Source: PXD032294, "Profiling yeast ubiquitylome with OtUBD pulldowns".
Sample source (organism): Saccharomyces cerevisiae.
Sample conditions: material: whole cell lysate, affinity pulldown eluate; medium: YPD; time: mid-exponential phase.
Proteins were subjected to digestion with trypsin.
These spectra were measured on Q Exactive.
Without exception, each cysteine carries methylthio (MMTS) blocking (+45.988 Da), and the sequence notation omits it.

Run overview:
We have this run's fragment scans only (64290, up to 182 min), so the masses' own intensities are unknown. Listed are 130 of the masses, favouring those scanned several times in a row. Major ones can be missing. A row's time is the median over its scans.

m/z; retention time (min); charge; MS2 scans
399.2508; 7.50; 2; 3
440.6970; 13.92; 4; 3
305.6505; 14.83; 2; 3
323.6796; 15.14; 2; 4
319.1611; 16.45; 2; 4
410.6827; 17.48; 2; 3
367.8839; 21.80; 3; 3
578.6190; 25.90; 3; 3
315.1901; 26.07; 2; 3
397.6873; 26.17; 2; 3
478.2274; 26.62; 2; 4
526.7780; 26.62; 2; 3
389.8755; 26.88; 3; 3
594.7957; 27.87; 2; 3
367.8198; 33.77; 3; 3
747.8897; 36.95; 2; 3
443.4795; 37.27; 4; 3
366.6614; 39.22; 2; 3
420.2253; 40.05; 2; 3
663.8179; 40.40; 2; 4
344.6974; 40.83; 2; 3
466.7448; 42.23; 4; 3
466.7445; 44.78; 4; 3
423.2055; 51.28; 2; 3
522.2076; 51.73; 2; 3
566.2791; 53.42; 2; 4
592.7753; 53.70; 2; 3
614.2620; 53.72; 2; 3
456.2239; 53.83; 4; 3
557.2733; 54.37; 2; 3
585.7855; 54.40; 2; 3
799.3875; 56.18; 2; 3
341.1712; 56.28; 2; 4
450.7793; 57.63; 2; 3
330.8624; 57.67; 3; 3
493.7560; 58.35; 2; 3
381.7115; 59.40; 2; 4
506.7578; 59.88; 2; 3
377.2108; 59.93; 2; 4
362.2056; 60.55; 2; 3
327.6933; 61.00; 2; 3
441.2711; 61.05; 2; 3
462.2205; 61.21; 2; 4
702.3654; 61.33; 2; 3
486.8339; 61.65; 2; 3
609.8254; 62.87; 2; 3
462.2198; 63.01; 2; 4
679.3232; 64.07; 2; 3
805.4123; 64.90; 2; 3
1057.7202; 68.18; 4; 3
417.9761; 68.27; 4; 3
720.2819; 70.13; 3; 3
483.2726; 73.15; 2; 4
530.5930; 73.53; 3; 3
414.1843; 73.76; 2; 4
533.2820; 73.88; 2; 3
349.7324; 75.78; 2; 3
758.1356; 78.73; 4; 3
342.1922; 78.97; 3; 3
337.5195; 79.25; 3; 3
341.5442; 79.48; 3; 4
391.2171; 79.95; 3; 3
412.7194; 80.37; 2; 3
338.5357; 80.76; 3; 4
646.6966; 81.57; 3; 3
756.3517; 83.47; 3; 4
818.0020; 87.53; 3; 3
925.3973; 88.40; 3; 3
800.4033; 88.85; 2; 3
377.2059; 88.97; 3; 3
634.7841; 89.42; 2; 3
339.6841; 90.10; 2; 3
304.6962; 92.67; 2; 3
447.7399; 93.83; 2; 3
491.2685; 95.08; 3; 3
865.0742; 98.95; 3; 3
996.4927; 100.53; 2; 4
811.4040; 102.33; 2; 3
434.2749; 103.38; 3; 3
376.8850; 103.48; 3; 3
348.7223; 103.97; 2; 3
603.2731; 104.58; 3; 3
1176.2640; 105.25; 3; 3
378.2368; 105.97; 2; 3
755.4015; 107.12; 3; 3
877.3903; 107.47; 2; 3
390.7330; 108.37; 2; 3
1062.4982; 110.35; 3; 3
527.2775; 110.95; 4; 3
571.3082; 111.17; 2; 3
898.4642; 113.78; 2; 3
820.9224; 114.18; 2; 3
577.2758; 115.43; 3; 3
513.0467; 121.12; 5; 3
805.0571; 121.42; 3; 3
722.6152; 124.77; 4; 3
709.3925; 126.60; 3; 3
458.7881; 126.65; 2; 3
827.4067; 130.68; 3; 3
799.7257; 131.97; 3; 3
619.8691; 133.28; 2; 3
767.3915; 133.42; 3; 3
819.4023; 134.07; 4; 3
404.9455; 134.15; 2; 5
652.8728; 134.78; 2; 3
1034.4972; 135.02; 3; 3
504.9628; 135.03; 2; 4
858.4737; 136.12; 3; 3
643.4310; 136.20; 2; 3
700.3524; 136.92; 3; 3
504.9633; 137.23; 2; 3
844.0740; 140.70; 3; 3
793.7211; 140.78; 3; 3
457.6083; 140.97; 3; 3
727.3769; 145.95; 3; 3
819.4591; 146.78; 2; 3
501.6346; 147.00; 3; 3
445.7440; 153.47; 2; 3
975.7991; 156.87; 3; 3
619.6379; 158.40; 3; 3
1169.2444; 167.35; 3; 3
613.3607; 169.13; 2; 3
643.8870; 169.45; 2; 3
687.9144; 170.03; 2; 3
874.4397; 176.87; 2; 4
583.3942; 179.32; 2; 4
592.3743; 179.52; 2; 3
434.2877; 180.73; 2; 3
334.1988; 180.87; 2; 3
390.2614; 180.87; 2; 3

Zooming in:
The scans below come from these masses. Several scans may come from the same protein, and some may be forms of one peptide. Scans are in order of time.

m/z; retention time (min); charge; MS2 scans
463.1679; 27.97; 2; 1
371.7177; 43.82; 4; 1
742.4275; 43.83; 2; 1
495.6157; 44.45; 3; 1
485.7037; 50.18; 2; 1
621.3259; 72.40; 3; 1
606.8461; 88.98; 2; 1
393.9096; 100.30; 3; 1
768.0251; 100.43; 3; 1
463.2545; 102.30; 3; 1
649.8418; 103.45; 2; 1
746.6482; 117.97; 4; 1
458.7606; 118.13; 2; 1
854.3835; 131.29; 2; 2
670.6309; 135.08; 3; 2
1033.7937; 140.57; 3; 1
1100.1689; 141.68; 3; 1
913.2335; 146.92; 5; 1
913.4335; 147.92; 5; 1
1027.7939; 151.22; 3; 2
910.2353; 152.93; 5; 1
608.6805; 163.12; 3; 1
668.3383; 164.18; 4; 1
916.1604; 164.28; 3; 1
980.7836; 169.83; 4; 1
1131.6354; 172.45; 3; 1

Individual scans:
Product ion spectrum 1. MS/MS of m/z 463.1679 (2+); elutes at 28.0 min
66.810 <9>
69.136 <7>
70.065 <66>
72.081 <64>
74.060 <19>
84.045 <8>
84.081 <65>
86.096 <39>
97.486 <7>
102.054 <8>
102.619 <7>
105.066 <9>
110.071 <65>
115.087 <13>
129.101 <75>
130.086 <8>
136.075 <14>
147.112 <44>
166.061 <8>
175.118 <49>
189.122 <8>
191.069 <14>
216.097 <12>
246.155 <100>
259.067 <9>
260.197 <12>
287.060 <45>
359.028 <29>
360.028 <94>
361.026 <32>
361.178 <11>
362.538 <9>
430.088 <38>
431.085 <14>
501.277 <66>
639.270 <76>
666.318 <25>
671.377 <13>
Leading candidate: CHYDDAR (0.95)
From: Methionine--tRNA ligase, cytoplasmic (MES1, P00958)
What each peak is: y2 (246.155), y5 (639.270), imm H (110.071), y1 (175.118), b2 (287.060), imm Y (136.075), y3 (361.178), a2 (259.067)

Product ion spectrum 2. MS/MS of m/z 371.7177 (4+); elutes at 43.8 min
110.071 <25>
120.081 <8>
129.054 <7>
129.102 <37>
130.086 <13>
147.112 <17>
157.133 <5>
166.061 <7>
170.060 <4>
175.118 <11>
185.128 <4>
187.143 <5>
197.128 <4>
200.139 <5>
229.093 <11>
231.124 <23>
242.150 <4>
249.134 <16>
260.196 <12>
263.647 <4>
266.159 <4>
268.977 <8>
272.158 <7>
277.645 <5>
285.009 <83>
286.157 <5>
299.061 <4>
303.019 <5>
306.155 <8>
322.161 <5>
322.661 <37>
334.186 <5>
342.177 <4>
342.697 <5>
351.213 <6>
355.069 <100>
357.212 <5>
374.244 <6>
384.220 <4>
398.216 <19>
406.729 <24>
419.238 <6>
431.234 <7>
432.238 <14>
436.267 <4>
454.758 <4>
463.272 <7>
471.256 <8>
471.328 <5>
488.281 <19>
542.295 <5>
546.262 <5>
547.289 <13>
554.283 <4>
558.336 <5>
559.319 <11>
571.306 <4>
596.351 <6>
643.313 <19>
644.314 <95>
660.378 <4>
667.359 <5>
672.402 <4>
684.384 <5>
Leading candidate: KHPAHLQLANNLK (0.99)
From: Methionine--tRNA ligase, cytoplasmic (MES1, P00958)
What each peak is: y1-H2O (129.102), imm H (110.071), b7²⁺ (406.729), b7-NH3²⁺ (398.216), y4 (488.281), y1 (147.112), b2-NH3 (249.134), b10-NH3²⁺ (547.289), y1-NH3 (130.086), y2 (260.196), y5 (559.319), y4-NH3 (471.256), internal HPA (306.155), b8²⁺ (463.272), internal PAHL (419.238), y3 (374.244), b6-NH3 (667.359), b6 (684.384), b6-NH3²⁺ (334.186), b6²⁺ (342.697), b5²⁺ (286.157), y5-NH3 (542.295), b5-NH3²⁺ (277.645), y3-NH3 (357.212), b12-H2O²⁺ (660.378), b5-NH3 (554.283), y6 (672.402), internal NNL (342.177), b8-NH3²⁺ (454.758), b5 (571.306), b2 (266.159)

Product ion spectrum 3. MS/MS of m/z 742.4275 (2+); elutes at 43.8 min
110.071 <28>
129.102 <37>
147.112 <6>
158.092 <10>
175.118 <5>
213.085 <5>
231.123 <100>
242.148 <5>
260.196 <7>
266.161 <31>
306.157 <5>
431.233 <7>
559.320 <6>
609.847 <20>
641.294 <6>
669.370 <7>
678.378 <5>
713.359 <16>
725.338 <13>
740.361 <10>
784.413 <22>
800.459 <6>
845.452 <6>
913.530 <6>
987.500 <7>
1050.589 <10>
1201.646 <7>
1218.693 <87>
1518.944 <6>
The same neutral mass as scan 2, at another charge and at about the same time. Shared peaks include that scan's b2, y1, y2 and y5.
Leading candidate: KHPAHLQLANNLK (0.99)
From: Methionine--tRNA ligase, cytoplasmic (MES1, P00958)
What each peak is: y11 (1218.693), y1-H2O (129.102), b2 (266.161), imm H (110.071), y11²⁺ (609.847), y9 (1050.589), b12²⁺ (669.370), y11-NH3 (1201.646), y2 (260.196), y1 (147.112), y5 (559.320), y7 (800.459), y8 (913.530), y12²⁺ (678.378), internal HPA (306.157), internal LQ (242.148)

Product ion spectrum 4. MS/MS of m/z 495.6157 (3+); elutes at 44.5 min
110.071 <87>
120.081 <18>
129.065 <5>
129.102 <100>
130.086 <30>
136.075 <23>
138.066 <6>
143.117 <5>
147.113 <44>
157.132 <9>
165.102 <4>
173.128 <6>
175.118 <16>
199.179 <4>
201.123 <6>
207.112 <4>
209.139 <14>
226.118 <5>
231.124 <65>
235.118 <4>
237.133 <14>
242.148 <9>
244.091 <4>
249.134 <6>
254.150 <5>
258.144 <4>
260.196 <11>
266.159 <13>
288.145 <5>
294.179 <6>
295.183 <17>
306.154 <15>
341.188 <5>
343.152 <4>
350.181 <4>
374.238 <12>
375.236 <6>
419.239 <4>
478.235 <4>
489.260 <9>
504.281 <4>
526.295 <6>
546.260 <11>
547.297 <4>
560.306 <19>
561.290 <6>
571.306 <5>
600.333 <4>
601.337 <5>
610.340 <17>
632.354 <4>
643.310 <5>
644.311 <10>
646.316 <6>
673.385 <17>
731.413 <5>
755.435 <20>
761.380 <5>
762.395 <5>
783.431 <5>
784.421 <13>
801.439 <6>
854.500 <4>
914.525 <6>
Against scan 2, the neutral mass is about 0.98 Da heavier. Shared peaks include that scan's b2, b5, y1, y2 and y3. Moved by the same mass: that scan's y4 to 489.260, y5 to 560.306, y6 to 673.385.
Leading candidate: KHPAHLQLAN[+0.9840]NLK (0.95)
From: Methionine--tRNA ligase, cytoplasmic (MES1, P00958)
What each peak is: y1-H2O (129.102), imm H (110.071), y1 (147.113), y1-NH3 (130.086), y5 (560.306), y6 (673.385), y11²⁺ (610.340), internal HPA (306.154), b2 (266.159), y7-NH3 (784.421), y3 (374.238), y2 (260.196), y4 (489.260), y8 (914.525), y9²⁺ (526.295), y7 (801.439), b2-NH3 (249.134), b5 (571.306), b10-H2O²⁺ (547.297), internal PAHL (419.239)

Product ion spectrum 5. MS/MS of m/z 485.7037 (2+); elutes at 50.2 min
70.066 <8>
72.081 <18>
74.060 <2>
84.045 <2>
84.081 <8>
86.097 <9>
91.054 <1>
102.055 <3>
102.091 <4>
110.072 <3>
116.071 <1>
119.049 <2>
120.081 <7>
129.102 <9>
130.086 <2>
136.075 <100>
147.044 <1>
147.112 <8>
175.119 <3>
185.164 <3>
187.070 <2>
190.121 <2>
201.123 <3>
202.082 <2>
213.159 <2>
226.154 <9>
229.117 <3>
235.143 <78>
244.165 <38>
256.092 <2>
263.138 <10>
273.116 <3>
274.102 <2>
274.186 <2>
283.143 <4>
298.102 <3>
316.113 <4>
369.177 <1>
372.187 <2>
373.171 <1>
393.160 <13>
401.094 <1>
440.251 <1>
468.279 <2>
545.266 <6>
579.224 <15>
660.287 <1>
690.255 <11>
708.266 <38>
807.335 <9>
Leading candidate: YVEGECPK (0.99)
From: Methionine--tRNA ligase, cytoplasmic (MES1, P00958)
What each peak is: imm Y (136.075), a2 (235.143), y6 (708.266), y2 (244.165), imm V (72.081), y5 (579.224), y3 (393.160), y6-H2O (690.255), b2 (263.138), y1-H2O (129.102), y7 (807.335), y2-H2O (226.154), imm K-NH3 (84.081), imm P (70.066), y1 (147.112), internal EGE (316.113), internal EGE-H2O (298.102), internal VE-CO (201.123), imm E (102.055), internal VE (229.117), y1-NH3 (130.086), imm E-H2O (84.045), internal EG (187.070)

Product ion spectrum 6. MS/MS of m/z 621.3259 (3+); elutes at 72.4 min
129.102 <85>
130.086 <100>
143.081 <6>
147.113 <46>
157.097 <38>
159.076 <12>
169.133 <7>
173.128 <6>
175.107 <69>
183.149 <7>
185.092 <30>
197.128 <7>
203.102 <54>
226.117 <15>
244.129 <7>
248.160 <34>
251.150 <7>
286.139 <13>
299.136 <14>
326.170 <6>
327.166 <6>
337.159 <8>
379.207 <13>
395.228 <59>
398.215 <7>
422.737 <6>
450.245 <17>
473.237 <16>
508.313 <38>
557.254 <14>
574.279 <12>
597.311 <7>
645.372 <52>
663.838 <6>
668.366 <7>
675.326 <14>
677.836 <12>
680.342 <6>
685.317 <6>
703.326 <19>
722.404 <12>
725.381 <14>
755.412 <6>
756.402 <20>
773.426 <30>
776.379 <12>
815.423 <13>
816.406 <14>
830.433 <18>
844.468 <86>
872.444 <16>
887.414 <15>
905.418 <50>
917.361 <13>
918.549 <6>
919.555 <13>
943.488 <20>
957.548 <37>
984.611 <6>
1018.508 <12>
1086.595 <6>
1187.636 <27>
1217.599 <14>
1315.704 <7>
Leading candidate: TTTDKQTEIAQHIFTK (0.99)
From: Methionine--tRNA ligase, cytoplasmic (MES1, P00958)
What each peak is: y1-NH3 (130.086), y7 (844.468), y1-H2O (129.102), a2 (175.107), y3 (395.228), b2 (203.102), y5 (645.372), b8 (905.418), y1 (147.113), y4 (508.313), y8 (957.548), y2 (248.160), b2-H2O (185.092), y6 (773.426), y10 (1187.636), y6-NH3 (756.402), y14²⁺ (830.433), internal IAQH (450.245), internal TDKQ (473.237), y15-NH3²⁺ (872.444), b8-H2O (887.414), b6 (675.326), b11 (1217.599), b3-H2O (286.139), internal QHI (379.207), y12²⁺ (722.404), b12²⁺ (677.836), b7 (776.379), b9 (1018.508), internal AQH (337.159), internal HIF (398.215), y11 (1315.704), internal DK (244.129), internal HI (251.150), y9 (1086.595), y6-H2O (755.412), y7²⁺ (422.737)

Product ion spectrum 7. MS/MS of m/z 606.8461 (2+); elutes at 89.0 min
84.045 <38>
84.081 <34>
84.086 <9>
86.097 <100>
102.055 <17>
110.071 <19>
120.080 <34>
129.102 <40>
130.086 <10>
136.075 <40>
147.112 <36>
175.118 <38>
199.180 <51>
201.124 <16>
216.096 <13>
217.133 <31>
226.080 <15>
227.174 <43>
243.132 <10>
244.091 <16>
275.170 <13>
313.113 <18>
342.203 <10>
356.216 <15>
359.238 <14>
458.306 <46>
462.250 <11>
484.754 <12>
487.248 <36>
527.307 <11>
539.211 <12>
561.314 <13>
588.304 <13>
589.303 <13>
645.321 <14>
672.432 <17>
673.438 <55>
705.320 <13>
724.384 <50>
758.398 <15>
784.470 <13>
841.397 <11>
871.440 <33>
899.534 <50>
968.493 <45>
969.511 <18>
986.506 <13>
Leading candidate: ILEVLGTPDQK (0.99)
From: Meiotic mRNA stability protein kinase SSN3 (SSN3, P39073)
What each peak is: imm L/I (86.097), a2 (199.180), y9-H2O (968.493), b2 (227.174), y1-H2O (129.102), imm E-H2O (84.045), y4 (487.248), y1 (147.112), imm K-NH3 (84.081), imm E (102.055), y7 (758.398), b3 (356.216), y6 (645.321), y2 (275.170), y9 (986.506), y9-H2O²⁺ (484.754), y1-NH3 (130.086), internal LEV (342.203)

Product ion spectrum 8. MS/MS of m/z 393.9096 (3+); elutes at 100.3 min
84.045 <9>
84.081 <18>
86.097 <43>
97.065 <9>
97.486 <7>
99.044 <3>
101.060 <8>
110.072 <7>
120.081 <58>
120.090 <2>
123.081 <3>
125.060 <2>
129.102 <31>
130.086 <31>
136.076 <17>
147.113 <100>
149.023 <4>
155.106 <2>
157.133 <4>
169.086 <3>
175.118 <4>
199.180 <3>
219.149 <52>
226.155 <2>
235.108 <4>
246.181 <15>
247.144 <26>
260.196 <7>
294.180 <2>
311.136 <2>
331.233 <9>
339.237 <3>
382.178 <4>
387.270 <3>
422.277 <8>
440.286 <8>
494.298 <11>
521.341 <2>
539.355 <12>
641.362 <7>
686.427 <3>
Leading candidate: KPLTVFYAIK (0.99)
From: Meiotic mRNA stability protein kinase SSN3 (SSN3, P39073)
What each peak is: y1 (147.113), imm F (120.081), internal VF-CO (219.149), imm L/I (86.097), y1-H2O (129.102), y1-NH3 (130.086), internal VF (247.144), imm K-NH3 (84.081), imm Y (136.076), b5 (539.355), y4 (494.298), y3 (331.233), b4 (440.286), b4-H2O (422.277), y2 (260.196), y5 (641.362), internal FYA (382.178), internal YA (235.108), b3 (339.237), b6 (686.427), b5-H2O (521.341), b2 (226.155), internal FY (311.136)

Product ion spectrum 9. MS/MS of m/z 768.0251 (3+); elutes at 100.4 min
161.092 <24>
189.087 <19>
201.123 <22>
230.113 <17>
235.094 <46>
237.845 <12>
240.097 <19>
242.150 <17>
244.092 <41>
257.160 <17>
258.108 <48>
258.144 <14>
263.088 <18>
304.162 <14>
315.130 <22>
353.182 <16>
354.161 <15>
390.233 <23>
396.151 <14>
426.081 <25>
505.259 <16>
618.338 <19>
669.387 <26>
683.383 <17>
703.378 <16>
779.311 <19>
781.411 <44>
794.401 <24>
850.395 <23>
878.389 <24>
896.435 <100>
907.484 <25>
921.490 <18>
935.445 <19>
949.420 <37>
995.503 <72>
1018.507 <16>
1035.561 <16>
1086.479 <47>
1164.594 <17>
Leading candidate: TSN[+0.9840]GAAVVTDVAQHAVSDSDNNK via the M+1 peak (0.90)
From: Probable palmitoyltransferase AKR2 (AKR2, Q12013)
What each peak is: y10 (1086.479), internal N[+0.9840]GA (244.092), y9 (949.420), a2 (161.092), y8 (878.389), y16²⁺ (850.395), internal N[+0.9840]GAA (315.130), y18²⁺ (935.445), b2 (189.087), y7 (779.311), internal AAV (242.150), internal AVS (258.144)

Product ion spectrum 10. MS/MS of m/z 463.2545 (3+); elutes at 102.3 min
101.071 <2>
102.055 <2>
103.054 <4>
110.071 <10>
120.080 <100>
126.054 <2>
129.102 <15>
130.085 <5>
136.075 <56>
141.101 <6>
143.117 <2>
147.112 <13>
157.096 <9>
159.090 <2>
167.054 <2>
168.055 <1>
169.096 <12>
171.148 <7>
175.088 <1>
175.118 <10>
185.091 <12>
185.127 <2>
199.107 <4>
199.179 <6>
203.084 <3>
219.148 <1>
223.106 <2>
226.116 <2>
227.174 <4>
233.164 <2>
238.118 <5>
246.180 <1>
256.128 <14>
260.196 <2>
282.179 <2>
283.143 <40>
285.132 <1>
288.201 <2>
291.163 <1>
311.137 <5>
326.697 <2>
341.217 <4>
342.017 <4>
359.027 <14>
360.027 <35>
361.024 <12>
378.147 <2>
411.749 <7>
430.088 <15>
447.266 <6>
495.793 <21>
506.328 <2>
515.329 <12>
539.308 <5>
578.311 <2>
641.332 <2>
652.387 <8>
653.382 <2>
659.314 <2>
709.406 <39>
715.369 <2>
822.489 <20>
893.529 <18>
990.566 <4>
Leading candidate: FYSPALGHNLLR (0.99)
From: Monoacylglycerol lipase (MGL2, Q03649)
What each peak is: imm F (120.080), imm Y (136.075), a2 (283.143), y6 (709.406), y9²⁺ (495.793), y7 (822.489), y8 (893.529), internal SPA (256.128), y4 (515.329), internal SP (185.091), internal PA (169.096), y1 (175.118), imm H (110.071), internal SP-CO (157.096), y5 (652.387), y7²⁺ (411.749), internal PA-CO (141.101), internal LL-CO (199.179), y8²⁺ (447.266), internal SPA-H2O (238.118), y10²⁺ (539.308), b2 (311.137), internal NLL (341.217), internal LL (227.174), y2 (288.201), internal PAL (282.179), internal AL (185.127), y5²⁺ (326.697)

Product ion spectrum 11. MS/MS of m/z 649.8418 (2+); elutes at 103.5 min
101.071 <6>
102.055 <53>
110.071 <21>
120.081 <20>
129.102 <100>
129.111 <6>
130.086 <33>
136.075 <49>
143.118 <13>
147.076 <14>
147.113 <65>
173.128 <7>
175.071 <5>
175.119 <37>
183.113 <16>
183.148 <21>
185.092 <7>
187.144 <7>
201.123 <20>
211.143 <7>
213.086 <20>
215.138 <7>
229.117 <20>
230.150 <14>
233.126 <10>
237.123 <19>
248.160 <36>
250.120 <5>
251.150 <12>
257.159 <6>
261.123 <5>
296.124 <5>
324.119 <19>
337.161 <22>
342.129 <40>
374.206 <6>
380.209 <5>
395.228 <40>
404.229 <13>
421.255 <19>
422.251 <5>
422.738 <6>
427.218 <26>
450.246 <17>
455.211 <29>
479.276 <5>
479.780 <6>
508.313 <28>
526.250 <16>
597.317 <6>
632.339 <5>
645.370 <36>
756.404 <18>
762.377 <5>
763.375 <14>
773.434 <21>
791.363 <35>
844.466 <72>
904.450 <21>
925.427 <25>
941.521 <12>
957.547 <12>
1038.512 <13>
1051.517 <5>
Compared with scan 6, this peptide measures about 563.29 Da lighter. Shared peaks include scan 6's y2, y3, y4, y5, y6, y7, y7²⁺ and y8. Shifted by that mass: scan 6's b7 to 213.086 (b2 here), b8 to 342.129 (b3 here), b9 to 455.211 (b4 here).
Leading candidate: [-17.0265]-QTEIAQHIFTK (0.99)
From: Methionine--tRNA ligase, cytoplasmic (MES1, P00958)
What each peak is: y1-H2O (129.102), y7 (844.466), y1 (147.113), imm E (102.055), y3 (395.228), b3 (342.129), y5 (645.370), y2 (248.160), b7 (791.363), y1-NH3 (130.086), b4 (455.211), y4 (508.313), a4 (427.218), internal AQH (337.161), y6 (773.434), b8 (904.450), imm H (110.071), imm F (120.081), b2 (213.086), b3-H2O (324.119), y6-NH3 (756.404), internal IAQH (450.246), b5 (526.250), y2-H2O (230.150), a7 (763.375), internal HI (251.150), y8 (957.547), a2 (185.092), y7²⁺ (422.738), imm Q (101.071), y8²⁺ iso1 (479.780), y8²⁺ (479.276), b9 (1051.517)

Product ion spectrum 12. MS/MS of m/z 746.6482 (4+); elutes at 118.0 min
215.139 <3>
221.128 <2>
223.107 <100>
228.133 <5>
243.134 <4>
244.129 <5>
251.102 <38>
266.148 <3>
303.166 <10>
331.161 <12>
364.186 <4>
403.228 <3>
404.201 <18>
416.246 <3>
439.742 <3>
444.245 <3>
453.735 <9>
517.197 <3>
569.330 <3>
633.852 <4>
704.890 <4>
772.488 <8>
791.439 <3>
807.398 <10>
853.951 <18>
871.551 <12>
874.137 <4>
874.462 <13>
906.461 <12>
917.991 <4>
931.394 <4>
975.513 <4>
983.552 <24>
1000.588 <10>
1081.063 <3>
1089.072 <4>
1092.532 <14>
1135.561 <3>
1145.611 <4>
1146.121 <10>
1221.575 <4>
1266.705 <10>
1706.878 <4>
Leading candidate: SYISSGVINLDKPSNPSSHEVVAWIKR (0.90)
From: H/ACA ribonucleoprotein complex subunit CBF5 (CBF5, P33322)
What each peak is: a2 (223.107), b2 (251.102), y8-NH3 (983.552), y15²⁺ (853.951), y7 (871.551), internal SSGV (331.161), y8 (1000.588), y20²⁺ iso1 (1146.121), y6 (772.488), internal DK (244.129), internal IN (228.133), y24³⁺ (874.137), y16²⁺ (917.991), y15 (1706.878), y20²⁺ (1145.611), y17²⁺ (975.513), y12²⁺ (704.890), y19²⁺ (1089.072), b3 (364.186), y9²⁺ (569.330)

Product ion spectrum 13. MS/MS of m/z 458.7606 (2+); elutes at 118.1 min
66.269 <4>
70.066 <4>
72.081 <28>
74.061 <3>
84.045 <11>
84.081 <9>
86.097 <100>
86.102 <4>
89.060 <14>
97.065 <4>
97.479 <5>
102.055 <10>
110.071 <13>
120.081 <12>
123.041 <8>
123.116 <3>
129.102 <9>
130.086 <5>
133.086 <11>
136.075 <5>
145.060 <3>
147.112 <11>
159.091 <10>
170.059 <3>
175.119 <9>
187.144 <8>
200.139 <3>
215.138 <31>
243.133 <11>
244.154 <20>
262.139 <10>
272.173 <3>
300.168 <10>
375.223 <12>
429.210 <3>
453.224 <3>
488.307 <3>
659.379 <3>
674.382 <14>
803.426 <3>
Leading candidate: LEWLLDK (0.99)
From: Halotolerance protein 9 (HAL9, Q12180)
What each peak is: imm L/I (86.097), a2 (215.138), y5 (674.382), y3 (375.223), b2 (243.133), y1 (147.112), imm E-H2O (84.045), y2 (262.139), internal WL (300.168), imm W (159.091), imm E (102.055), y1-H2O (129.102), imm K-NH3 (84.081), y1-NH3 (130.086), b3 (429.210), y4 (488.307), y6 (803.426), internal WL-CO (272.173)

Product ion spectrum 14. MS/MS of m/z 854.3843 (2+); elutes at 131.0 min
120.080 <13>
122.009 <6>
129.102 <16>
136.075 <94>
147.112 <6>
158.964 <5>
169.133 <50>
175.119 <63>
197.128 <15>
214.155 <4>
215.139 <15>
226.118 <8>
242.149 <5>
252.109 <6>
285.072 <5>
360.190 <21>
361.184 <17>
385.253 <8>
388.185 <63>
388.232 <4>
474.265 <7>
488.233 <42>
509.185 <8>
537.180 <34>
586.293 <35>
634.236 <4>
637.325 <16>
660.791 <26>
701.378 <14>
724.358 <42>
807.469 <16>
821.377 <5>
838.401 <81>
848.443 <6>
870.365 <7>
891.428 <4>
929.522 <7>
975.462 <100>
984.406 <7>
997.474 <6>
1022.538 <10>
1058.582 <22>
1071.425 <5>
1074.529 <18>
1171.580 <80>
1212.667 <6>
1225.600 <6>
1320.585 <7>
Leading candidate: [-17.0265]-QLYCPVHNSYLADR (0.99)
From: Methionine--tRNA ligase, cytoplasmic (MES1, P00958)
What each peak is: y8 (975.462), imm Y (136.075), y7 (838.401), y10 (1171.580), y1 (175.119), b3 (388.185), y8²⁺ (488.233), y6 (724.358), y10²⁺ (586.293), b4 (537.180), y11²⁺ (660.791), a3 (360.190), y9 (1074.529), y3 (361.184), y5 (637.325), a2 (197.128), a4 (509.185), b7 (870.365), y11 (1320.585), y4 (474.265), b8 (984.406), internal HN (252.109), y7-NH3 (821.377), b9 (1071.425), b5 (634.236)

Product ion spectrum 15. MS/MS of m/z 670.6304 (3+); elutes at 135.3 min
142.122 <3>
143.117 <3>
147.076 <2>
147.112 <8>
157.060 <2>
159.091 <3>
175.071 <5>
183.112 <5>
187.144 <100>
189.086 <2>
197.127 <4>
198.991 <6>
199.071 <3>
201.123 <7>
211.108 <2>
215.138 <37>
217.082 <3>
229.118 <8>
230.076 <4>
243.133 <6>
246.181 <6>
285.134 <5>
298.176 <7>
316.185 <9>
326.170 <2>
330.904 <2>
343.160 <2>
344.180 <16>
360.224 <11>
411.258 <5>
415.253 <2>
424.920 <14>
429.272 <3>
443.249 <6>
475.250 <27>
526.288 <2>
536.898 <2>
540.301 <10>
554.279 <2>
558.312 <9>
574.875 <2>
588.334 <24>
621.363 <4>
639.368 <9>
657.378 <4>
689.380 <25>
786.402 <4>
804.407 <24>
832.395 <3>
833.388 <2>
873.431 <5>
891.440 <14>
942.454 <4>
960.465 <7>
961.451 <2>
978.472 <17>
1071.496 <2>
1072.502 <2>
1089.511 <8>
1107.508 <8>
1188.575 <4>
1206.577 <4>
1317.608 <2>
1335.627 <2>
Leading candidate: none found

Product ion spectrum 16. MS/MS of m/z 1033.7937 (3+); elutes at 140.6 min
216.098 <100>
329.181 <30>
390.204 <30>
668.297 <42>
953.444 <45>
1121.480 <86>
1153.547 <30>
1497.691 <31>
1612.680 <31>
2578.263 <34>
Leading candidate: SGALSENDNM[+15.9949]VTLHDVMDAQWVYDNTR via the M+2 peak (0.80) / SGALSENDNMVTLHDVM[+15.9949]DAQWVYDNTR via the M+2 peak (0.05)
From: H/ACA ribonucleoprotein complex subunit CBF5 (CBF5, P33322)
What each peak is (first sequence): b3 (216.098), y7 (953.444), y5 (668.297), y13 (1612.680), y12 (1497.691), y3 (390.204), b4 (329.181)

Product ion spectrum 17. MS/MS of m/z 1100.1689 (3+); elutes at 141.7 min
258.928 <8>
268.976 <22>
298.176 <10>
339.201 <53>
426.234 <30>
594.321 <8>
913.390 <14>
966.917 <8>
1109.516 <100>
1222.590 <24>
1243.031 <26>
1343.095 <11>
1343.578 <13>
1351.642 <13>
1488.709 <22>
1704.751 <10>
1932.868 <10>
Leading candidate: SVSPLQSITSCNTPMSEHELPVSSSNSFER via the M+2 peak (0.90)
From: Vacuolar basic amino acid transporter 4 (VBA4, Q04602)
What each peak is: y10 (1109.516), internal PLQ (339.201), internal SPLQ (426.234), y22²⁺ (1243.031), y11 (1222.590), y13 (1488.709), y8 (913.390), y12 (1351.642), y24²⁺ (1343.095), internal SPL (298.176), y15 (1704.751), y17 (1932.868), b6-H2O (594.321)

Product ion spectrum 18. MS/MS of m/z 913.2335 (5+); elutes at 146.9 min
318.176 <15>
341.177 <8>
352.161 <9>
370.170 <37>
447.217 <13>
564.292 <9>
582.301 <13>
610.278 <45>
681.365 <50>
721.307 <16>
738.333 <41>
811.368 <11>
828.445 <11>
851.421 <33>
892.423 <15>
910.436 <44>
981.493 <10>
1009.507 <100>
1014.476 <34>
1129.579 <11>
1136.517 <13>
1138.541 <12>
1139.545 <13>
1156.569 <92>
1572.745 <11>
Leading candidate: DNVPFHTVVFPGSQLGTEENWTM[+15.9949]LHHLNTTEYLQYENGK (0.90)
From: Methionine--tRNA ligase, cytoplasmic (MES1, P00958)
What each peak is: b9 (1009.507), b10 (1156.569), internal PFHTVV (681.365), y5 (610.278), b8 (910.436), y6 (738.333), internal PGSQ (370.170), y8 (1014.476), y7 (851.421), y6-NH3 (721.307), y3 (318.176), b8-H2O (892.423), b10-NH3 (1139.545), internal PFHTV (582.301), y4 (447.217), b7 (811.368), y13 (1572.745)

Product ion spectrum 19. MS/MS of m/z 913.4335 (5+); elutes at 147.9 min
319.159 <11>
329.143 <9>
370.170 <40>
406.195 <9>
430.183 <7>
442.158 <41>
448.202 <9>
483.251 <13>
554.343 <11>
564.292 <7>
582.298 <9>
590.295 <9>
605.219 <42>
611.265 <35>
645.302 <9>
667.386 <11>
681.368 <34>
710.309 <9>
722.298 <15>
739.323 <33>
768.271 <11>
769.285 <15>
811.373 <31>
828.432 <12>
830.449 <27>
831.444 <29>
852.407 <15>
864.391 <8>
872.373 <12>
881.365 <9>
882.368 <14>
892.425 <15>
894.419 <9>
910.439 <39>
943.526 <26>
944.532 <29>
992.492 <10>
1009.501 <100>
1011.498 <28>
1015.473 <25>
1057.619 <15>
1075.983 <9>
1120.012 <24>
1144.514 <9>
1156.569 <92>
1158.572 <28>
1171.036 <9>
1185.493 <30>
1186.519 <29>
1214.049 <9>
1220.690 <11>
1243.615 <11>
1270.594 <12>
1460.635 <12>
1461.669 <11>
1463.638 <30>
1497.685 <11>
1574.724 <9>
Against scan 18, this peptide measures about 1.00 Da heavier. Shared peaks include that scan's b7, b8, b9 and b10. Moved by the same mass: that scan's y5 to 611.265, y6 to 739.323, y7 to 852.407, y8 to 1015.473.
Leading candidate: DNVPFHTVVFPGSQLGTEENWTM[+15.9949]LHHLNTTEYLQYEN[+0.9840]GK (0.60) / DNVPFHTVVFPGSQLGTEENW[+15.9949]TMLHHLNTTEYLQYEN[+0.9840]GK (0.25)
From: Methionine--tRNA ligase, cytoplasmic (MES1, P00958), if the peptide is right
What each peak is (first sequence): b9 (1009.501), b10 (1156.569), y6²⁺ (370.170), b8 (910.439), y5 (611.265), internal PFHTVV (681.368), y6 (739.323), b7 (811.373), y8 (1015.473), b8-H2O (892.425), y6-NH3 (722.298), y7 (852.407), internal PGSQL (483.251), y12 (1460.635), y3 (319.159), b9-NH3 (992.492), y9 (1144.514), b7²⁺ (406.195), y26-H2O²⁺ (1574.724), internal PFHTV (582.298), b3 (329.143), y4 (448.202)

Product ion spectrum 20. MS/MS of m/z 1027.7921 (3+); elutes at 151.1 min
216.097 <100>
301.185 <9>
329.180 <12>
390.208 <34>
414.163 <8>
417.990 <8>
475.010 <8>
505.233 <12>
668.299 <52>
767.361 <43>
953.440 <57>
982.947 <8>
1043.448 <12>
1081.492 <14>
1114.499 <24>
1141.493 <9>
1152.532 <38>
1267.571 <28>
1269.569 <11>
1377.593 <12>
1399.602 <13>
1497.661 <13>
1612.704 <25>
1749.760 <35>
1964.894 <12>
Leading candidate: SGALSENDNMVTLHDVMDAQWVYDNTR (0.99)
From: H/ACA ribonucleoprotein complex subunit CBF5 (CBF5, P33322)
What each peak is: b3 (216.097), y7 (953.440), y5 (668.299), y6 (767.361), y9 (1152.532), y14 (1749.760), y3 (390.208), y10 (1267.571), y13 (1612.704), y8 (1081.492), y12 (1497.661), y4 (505.233), b4 (329.180), a4 (301.185)

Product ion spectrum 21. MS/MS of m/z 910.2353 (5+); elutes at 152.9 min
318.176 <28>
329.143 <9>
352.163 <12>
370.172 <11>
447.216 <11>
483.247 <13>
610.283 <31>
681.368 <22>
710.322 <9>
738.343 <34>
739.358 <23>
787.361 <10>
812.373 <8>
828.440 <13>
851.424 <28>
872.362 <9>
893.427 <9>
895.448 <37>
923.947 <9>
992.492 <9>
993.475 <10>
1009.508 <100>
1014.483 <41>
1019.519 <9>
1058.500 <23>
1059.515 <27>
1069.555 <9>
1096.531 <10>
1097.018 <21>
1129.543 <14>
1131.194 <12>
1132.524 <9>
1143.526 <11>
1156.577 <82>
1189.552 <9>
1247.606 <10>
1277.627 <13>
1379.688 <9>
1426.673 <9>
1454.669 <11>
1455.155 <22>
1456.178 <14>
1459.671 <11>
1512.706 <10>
Leading candidate: DNVPFHTVVFPGSQLGTEENWTMLHHLNTTEYLQYENGK via the M+1 peak (0.75) / DNVPFHTVVFPGSQLGTEEN[+0.9840]WTMLHHLNTTEYLQYENGK (0.10)
From: Methionine--tRNA ligase, cytoplasmic (MES1, P00958)
What each peak is (first sequence): b9 (1009.508), b10 (1156.577), y8 (1014.483), y6 (738.343), y5 (610.283), y7 (851.424), y3 (318.176), internal PFHTVV (681.368), y9 (1143.526), y12 (1459.671), internal PGSQ (370.172), y4 (447.216), y24²⁺ (1454.669), y18²⁺ (1096.531), b13-H2O (1379.688), b6 (710.322), b8-NH3 (893.427), b3 (329.143), b9-NH3 (992.492), y15²⁺ (923.947), y19²⁺ (1189.552)

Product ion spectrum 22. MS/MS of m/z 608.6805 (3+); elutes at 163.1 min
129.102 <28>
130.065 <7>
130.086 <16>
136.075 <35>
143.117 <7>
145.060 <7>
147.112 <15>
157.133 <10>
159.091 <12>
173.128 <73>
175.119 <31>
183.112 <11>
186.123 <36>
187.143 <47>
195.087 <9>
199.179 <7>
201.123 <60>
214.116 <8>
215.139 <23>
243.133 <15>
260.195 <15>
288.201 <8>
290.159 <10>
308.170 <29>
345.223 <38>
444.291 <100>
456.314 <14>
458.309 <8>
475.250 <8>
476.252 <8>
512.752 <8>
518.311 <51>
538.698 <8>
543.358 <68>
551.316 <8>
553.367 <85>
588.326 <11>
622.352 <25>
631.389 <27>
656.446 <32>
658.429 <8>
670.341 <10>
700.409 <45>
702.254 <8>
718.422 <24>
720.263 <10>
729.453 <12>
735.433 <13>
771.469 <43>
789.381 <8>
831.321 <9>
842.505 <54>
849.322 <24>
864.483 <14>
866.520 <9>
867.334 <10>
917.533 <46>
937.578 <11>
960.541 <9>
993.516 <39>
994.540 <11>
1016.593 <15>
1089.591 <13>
Leading candidate: HGIPLISIEELAQYLK (0.99)
From: 3,4-dihydroxy-2-butanone 4-phosphate synthase (RIB3, Q99258)
What each peak is: b5 (518.311), b7-H2O (700.409), y8 (993.516), imm Y (136.075), b3 (308.170), y1-H2O (129.102), b6 (631.389), y5 (622.352), b7 (718.422), y1-NH3 (130.086), y2 (260.195), y1 (147.112), y7 (864.483), b10 (1089.591), y6 (735.433), b3-H2O (290.159), b9 (960.541), b2 (195.087), y4 (551.316)

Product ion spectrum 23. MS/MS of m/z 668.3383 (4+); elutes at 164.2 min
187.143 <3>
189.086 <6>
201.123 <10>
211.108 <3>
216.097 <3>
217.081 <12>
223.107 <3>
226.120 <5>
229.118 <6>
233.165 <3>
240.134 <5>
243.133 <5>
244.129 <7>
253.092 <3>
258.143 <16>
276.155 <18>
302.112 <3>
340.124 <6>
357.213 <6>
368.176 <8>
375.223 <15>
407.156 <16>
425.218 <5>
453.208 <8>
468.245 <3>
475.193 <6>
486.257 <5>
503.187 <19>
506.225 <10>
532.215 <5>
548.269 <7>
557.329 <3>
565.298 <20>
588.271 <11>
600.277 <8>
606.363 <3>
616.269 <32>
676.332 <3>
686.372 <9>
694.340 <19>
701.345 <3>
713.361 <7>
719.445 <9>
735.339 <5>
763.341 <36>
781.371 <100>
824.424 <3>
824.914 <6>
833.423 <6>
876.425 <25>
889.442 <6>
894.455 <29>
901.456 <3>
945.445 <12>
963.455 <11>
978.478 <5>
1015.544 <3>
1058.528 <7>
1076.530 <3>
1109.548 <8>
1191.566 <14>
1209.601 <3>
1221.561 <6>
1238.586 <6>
Leading candidate: YSDHIFLSLDKLESQISEW[+3.9949]VEK (0.90)
From: Methionine--tRNA ligase, cytoplasmic (MES1, P00958)
What each peak is: y6 (781.371), b6 (763.341), b5 (616.269), y7 (894.455), b7 (876.425), y4 (565.298), b4 (503.187), y5 (694.340), y2 (276.155), internal SEW[+3.9949] (407.156), y2-H2O (258.143), y3 (375.223), b10 (1191.566), internal ES (217.081), b8-H2O (945.445), b8 (963.455), internal SEW[+3.9949]V (506.225), internal LS (201.123), y9 (1109.548), internal SDHI (453.208), internal DK (244.129), y4-NH3 (548.269), b9-H2O (1058.528), a4 (475.193), y15-NH3²⁺ (889.442), y10 (1238.586), b14²⁺ (824.914), internal LD (229.118), y10-NH3 (1221.561), internal SDH (340.124), internal ES-CO (189.086), y3-H2O (357.213), internal LE (243.133), internal DKLE (486.257), b9 (1076.530), internal SQ (216.097), a2 (223.107), internal DH (253.092)

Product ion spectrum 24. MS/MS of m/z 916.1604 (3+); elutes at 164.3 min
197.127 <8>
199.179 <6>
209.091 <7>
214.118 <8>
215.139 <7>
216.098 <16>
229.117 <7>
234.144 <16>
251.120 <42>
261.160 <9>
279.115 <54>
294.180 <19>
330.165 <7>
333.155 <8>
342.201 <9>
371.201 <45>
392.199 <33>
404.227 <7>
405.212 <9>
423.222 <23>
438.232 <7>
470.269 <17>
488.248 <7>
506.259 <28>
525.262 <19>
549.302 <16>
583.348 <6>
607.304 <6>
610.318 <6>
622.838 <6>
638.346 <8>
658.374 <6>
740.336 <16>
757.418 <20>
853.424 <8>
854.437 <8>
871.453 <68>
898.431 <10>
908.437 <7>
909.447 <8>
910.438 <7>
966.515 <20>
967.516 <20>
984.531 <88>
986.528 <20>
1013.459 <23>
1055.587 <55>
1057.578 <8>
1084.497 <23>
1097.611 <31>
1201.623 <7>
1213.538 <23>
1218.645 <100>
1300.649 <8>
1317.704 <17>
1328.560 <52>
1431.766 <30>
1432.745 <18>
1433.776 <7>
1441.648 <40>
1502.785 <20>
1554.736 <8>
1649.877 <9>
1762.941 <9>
Leading candidate: EPLTTTDLILFANVYALNSSLVHSK (0.99)
From: Methionine--tRNA ligase, cytoplasmic (MES1, P00958)
What each peak is: y11 (1218.645), b9 (984.531), b8 (871.453), y10 (1055.587), y3 (371.201), b10 (1097.611), y13 (1431.766), b4-H2O (423.222), y14 (1502.785), y9-NH3 (967.516), y7 (757.418), b9-H2O (966.515), y4 (470.269), y12 (1317.704), y2 (234.144), b7-H2O (740.336), internal DLI (342.201), y15 (1649.877), internal LF (261.160), b16 (1762.941), y8-NH3 (854.437), internal LT-H2O (197.127), internal FAN (333.155), internal NV (214.118), b8-H2O (853.424), internal LT (215.139), y11-NH3 (1201.623), internal TDL (330.165), internal DL (229.117), b2-H2O (209.091), y5 (583.348)

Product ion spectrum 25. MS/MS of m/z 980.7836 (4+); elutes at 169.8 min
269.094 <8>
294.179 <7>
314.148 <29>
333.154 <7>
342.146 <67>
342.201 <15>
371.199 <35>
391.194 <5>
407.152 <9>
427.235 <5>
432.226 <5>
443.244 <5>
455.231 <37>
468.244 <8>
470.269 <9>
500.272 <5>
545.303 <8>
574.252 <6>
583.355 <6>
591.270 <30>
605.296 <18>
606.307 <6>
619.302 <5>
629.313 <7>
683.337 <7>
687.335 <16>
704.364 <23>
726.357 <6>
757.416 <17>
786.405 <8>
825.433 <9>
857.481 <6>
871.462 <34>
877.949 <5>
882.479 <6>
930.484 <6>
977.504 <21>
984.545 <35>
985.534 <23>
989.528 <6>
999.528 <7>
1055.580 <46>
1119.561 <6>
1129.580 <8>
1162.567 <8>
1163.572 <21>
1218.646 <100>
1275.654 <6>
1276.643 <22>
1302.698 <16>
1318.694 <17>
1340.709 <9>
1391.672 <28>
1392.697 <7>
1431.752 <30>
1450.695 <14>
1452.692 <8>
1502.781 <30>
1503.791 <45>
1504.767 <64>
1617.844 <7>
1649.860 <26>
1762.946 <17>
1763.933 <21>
Leading candidate: AIENYLVELKEPLTTTDLILFANVYALNSSLVHSK via the M+1 peak (0.90)
From: Methionine--tRNA ligase, cytoplasmic (MES1, P00958)
What each peak is: y11 (1218.646), y10 (1055.580), y14 iso1 (1503.791), y3 (371.199), y9 (984.545), y8 (871.462), y14 (1502.781), y13 (1431.752), b5 (591.270), y15 (1649.860), b6 (704.364), y16 (1762.946), y7 (757.416), b11 (1302.698), b6-NH3 (687.335), internal LVE (342.201), internal ENY (407.152), y4 (470.269), y15²⁺ (825.433), b7-NH3 (786.405), internal FAN (333.154), internal PLTTTD (629.313), y5 (583.355), b5-NH3 (574.252), internal FANV (432.226), internal ELKE (500.272), y8-H2O²⁺ (427.235), internal NYL (391.194)

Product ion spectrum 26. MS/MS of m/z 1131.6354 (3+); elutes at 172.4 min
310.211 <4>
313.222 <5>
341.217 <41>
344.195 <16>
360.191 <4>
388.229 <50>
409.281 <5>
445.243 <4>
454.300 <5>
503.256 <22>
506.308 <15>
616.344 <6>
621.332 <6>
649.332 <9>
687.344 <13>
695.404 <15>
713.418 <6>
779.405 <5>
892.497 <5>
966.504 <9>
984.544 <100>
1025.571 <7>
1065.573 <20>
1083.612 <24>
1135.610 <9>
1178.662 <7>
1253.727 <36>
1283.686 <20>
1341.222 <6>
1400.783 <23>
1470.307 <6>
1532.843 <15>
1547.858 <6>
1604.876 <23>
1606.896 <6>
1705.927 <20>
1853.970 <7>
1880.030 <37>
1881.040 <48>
Leading candidate: NILITSALPYVNNVPHLGNIIGSVLSADIFAR via the M+1 peak (0.90)
From: Methionine--tRNA ligase, cytoplasmic (MES1, P00958)
What each peak is: y18 iso1 (1881.040), b3 (341.217), y18 (1880.030), y24²⁺ (1283.686), y15 (1532.843), b7-H2O (695.404), y4 (506.308), internal PYVNNV (687.344), y11 (1135.610), y12-NH3²⁺ (616.344), y5 (621.332), b7 (713.418), y7 (779.405), b4 (454.300), a3 (313.222), y8 (892.497), internal PYV (360.191), internal ALPY (445.243)

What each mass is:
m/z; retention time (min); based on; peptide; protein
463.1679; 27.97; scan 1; CHYDDAR; MES1
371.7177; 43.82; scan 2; KHPAHLQLANNLK; MES1
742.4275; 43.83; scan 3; KHPAHLQLANNLK; MES1
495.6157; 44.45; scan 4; KHPAHLQLAN[+0.9840]NLK; MES1
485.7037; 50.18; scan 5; YVEGECPK; MES1
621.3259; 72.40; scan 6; TTTDKQTEIAQHIFTK; MES1
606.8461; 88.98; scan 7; ILEVLGTPDQK; SSN3
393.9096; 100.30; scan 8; KPLTVFYAIK; SSN3
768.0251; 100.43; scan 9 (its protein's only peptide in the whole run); TSN[+0.9840]GAAVVTDVAQHAVSDSDNNK via the M+1 peak; AKR2 (rests on one peptide)
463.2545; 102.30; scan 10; FYSPALGHNLLR; MGL2
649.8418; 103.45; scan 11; [-17.0265]-QTEIAQHIFTK; MES1
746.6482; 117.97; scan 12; SYISSGVINLDKPSNPSSHEVVAWIKR; CBF5
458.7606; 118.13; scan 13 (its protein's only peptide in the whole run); LEWLLDK; HAL9 (rests on one peptide)
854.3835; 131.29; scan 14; [-17.0265]-QLYCPVHNSYLADR; MES1
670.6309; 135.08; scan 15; no label; -
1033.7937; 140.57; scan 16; SGALSENDNM[+15.9949]VTLHDVMDAQWVYDNTR via the M+2 peak (site uncertain); CBF5
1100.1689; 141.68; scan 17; SVSPLQSITSCNTPMSEHELPVSSSNSFER via the M+2 peak; VBA4
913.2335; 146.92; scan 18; DNVPFHTVVFPGSQLGTEENWTM[+15.9949]LHHLNTTEYLQYENGK; MES1
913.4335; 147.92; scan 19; DNVPFHTVVFPGSQLGTEENWTM[+15.9949]LHHLNTTEYLQYEN[+0.9840]GK (uncertain); MES1, if the peptide is right
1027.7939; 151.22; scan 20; SGALSENDNMVTLHDVMDAQWVYDNTR; CBF5
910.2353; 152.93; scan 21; DNVPFHTVVFPGSQLGTEENWTMLHHLNTTEYLQYENGK via the M+1 peak (uncertain); MES1
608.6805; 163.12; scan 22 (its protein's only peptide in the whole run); HGIPLISIEELAQYLK; RIB3 (rests on one peptide)
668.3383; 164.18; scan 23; YSDHIFLSLDKLESQISEW[+3.9949]VEK; MES1
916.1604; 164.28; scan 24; EPLTTTDLILFANVYALNSSLVHSK; MES1
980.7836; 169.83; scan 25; AIENYLVELKEPLTTTDLILFANVYALNSSLVHSK via the M+1 peak; MES1
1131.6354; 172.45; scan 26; NILITSALPYVNNVPHLGNIIGSVLSADIFAR via the M+1 peak; MES1

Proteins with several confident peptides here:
- Scans 1, 2, 3, 4, 5, 6, 11, 14, 18, 21, 23, 24, 25 and 26: 11 peptides of Methionine--tRNA ligase, cytoplasmic (MES1, P00958). These scans cover residues 12-24, 108-142, 197-228, 289-304, 318-346, 378-399 and 487-525 of its 751 residues. Scan 19 may belong here too.
- Scans 7 and 8: 2 peptides of Meiotic mRNA stability protein kinase SSN3 (SSN3, P39073). These scans cover residues 174-183 and 388-398 of its 555 residues.
- Scans 12, 16 and 20: 2 peptides of H/ACA ribonucleoprotein complex subunit CBF5 (CBF5, P33322). These scans cover residues 55-81 and 221-247 of its 483 residues.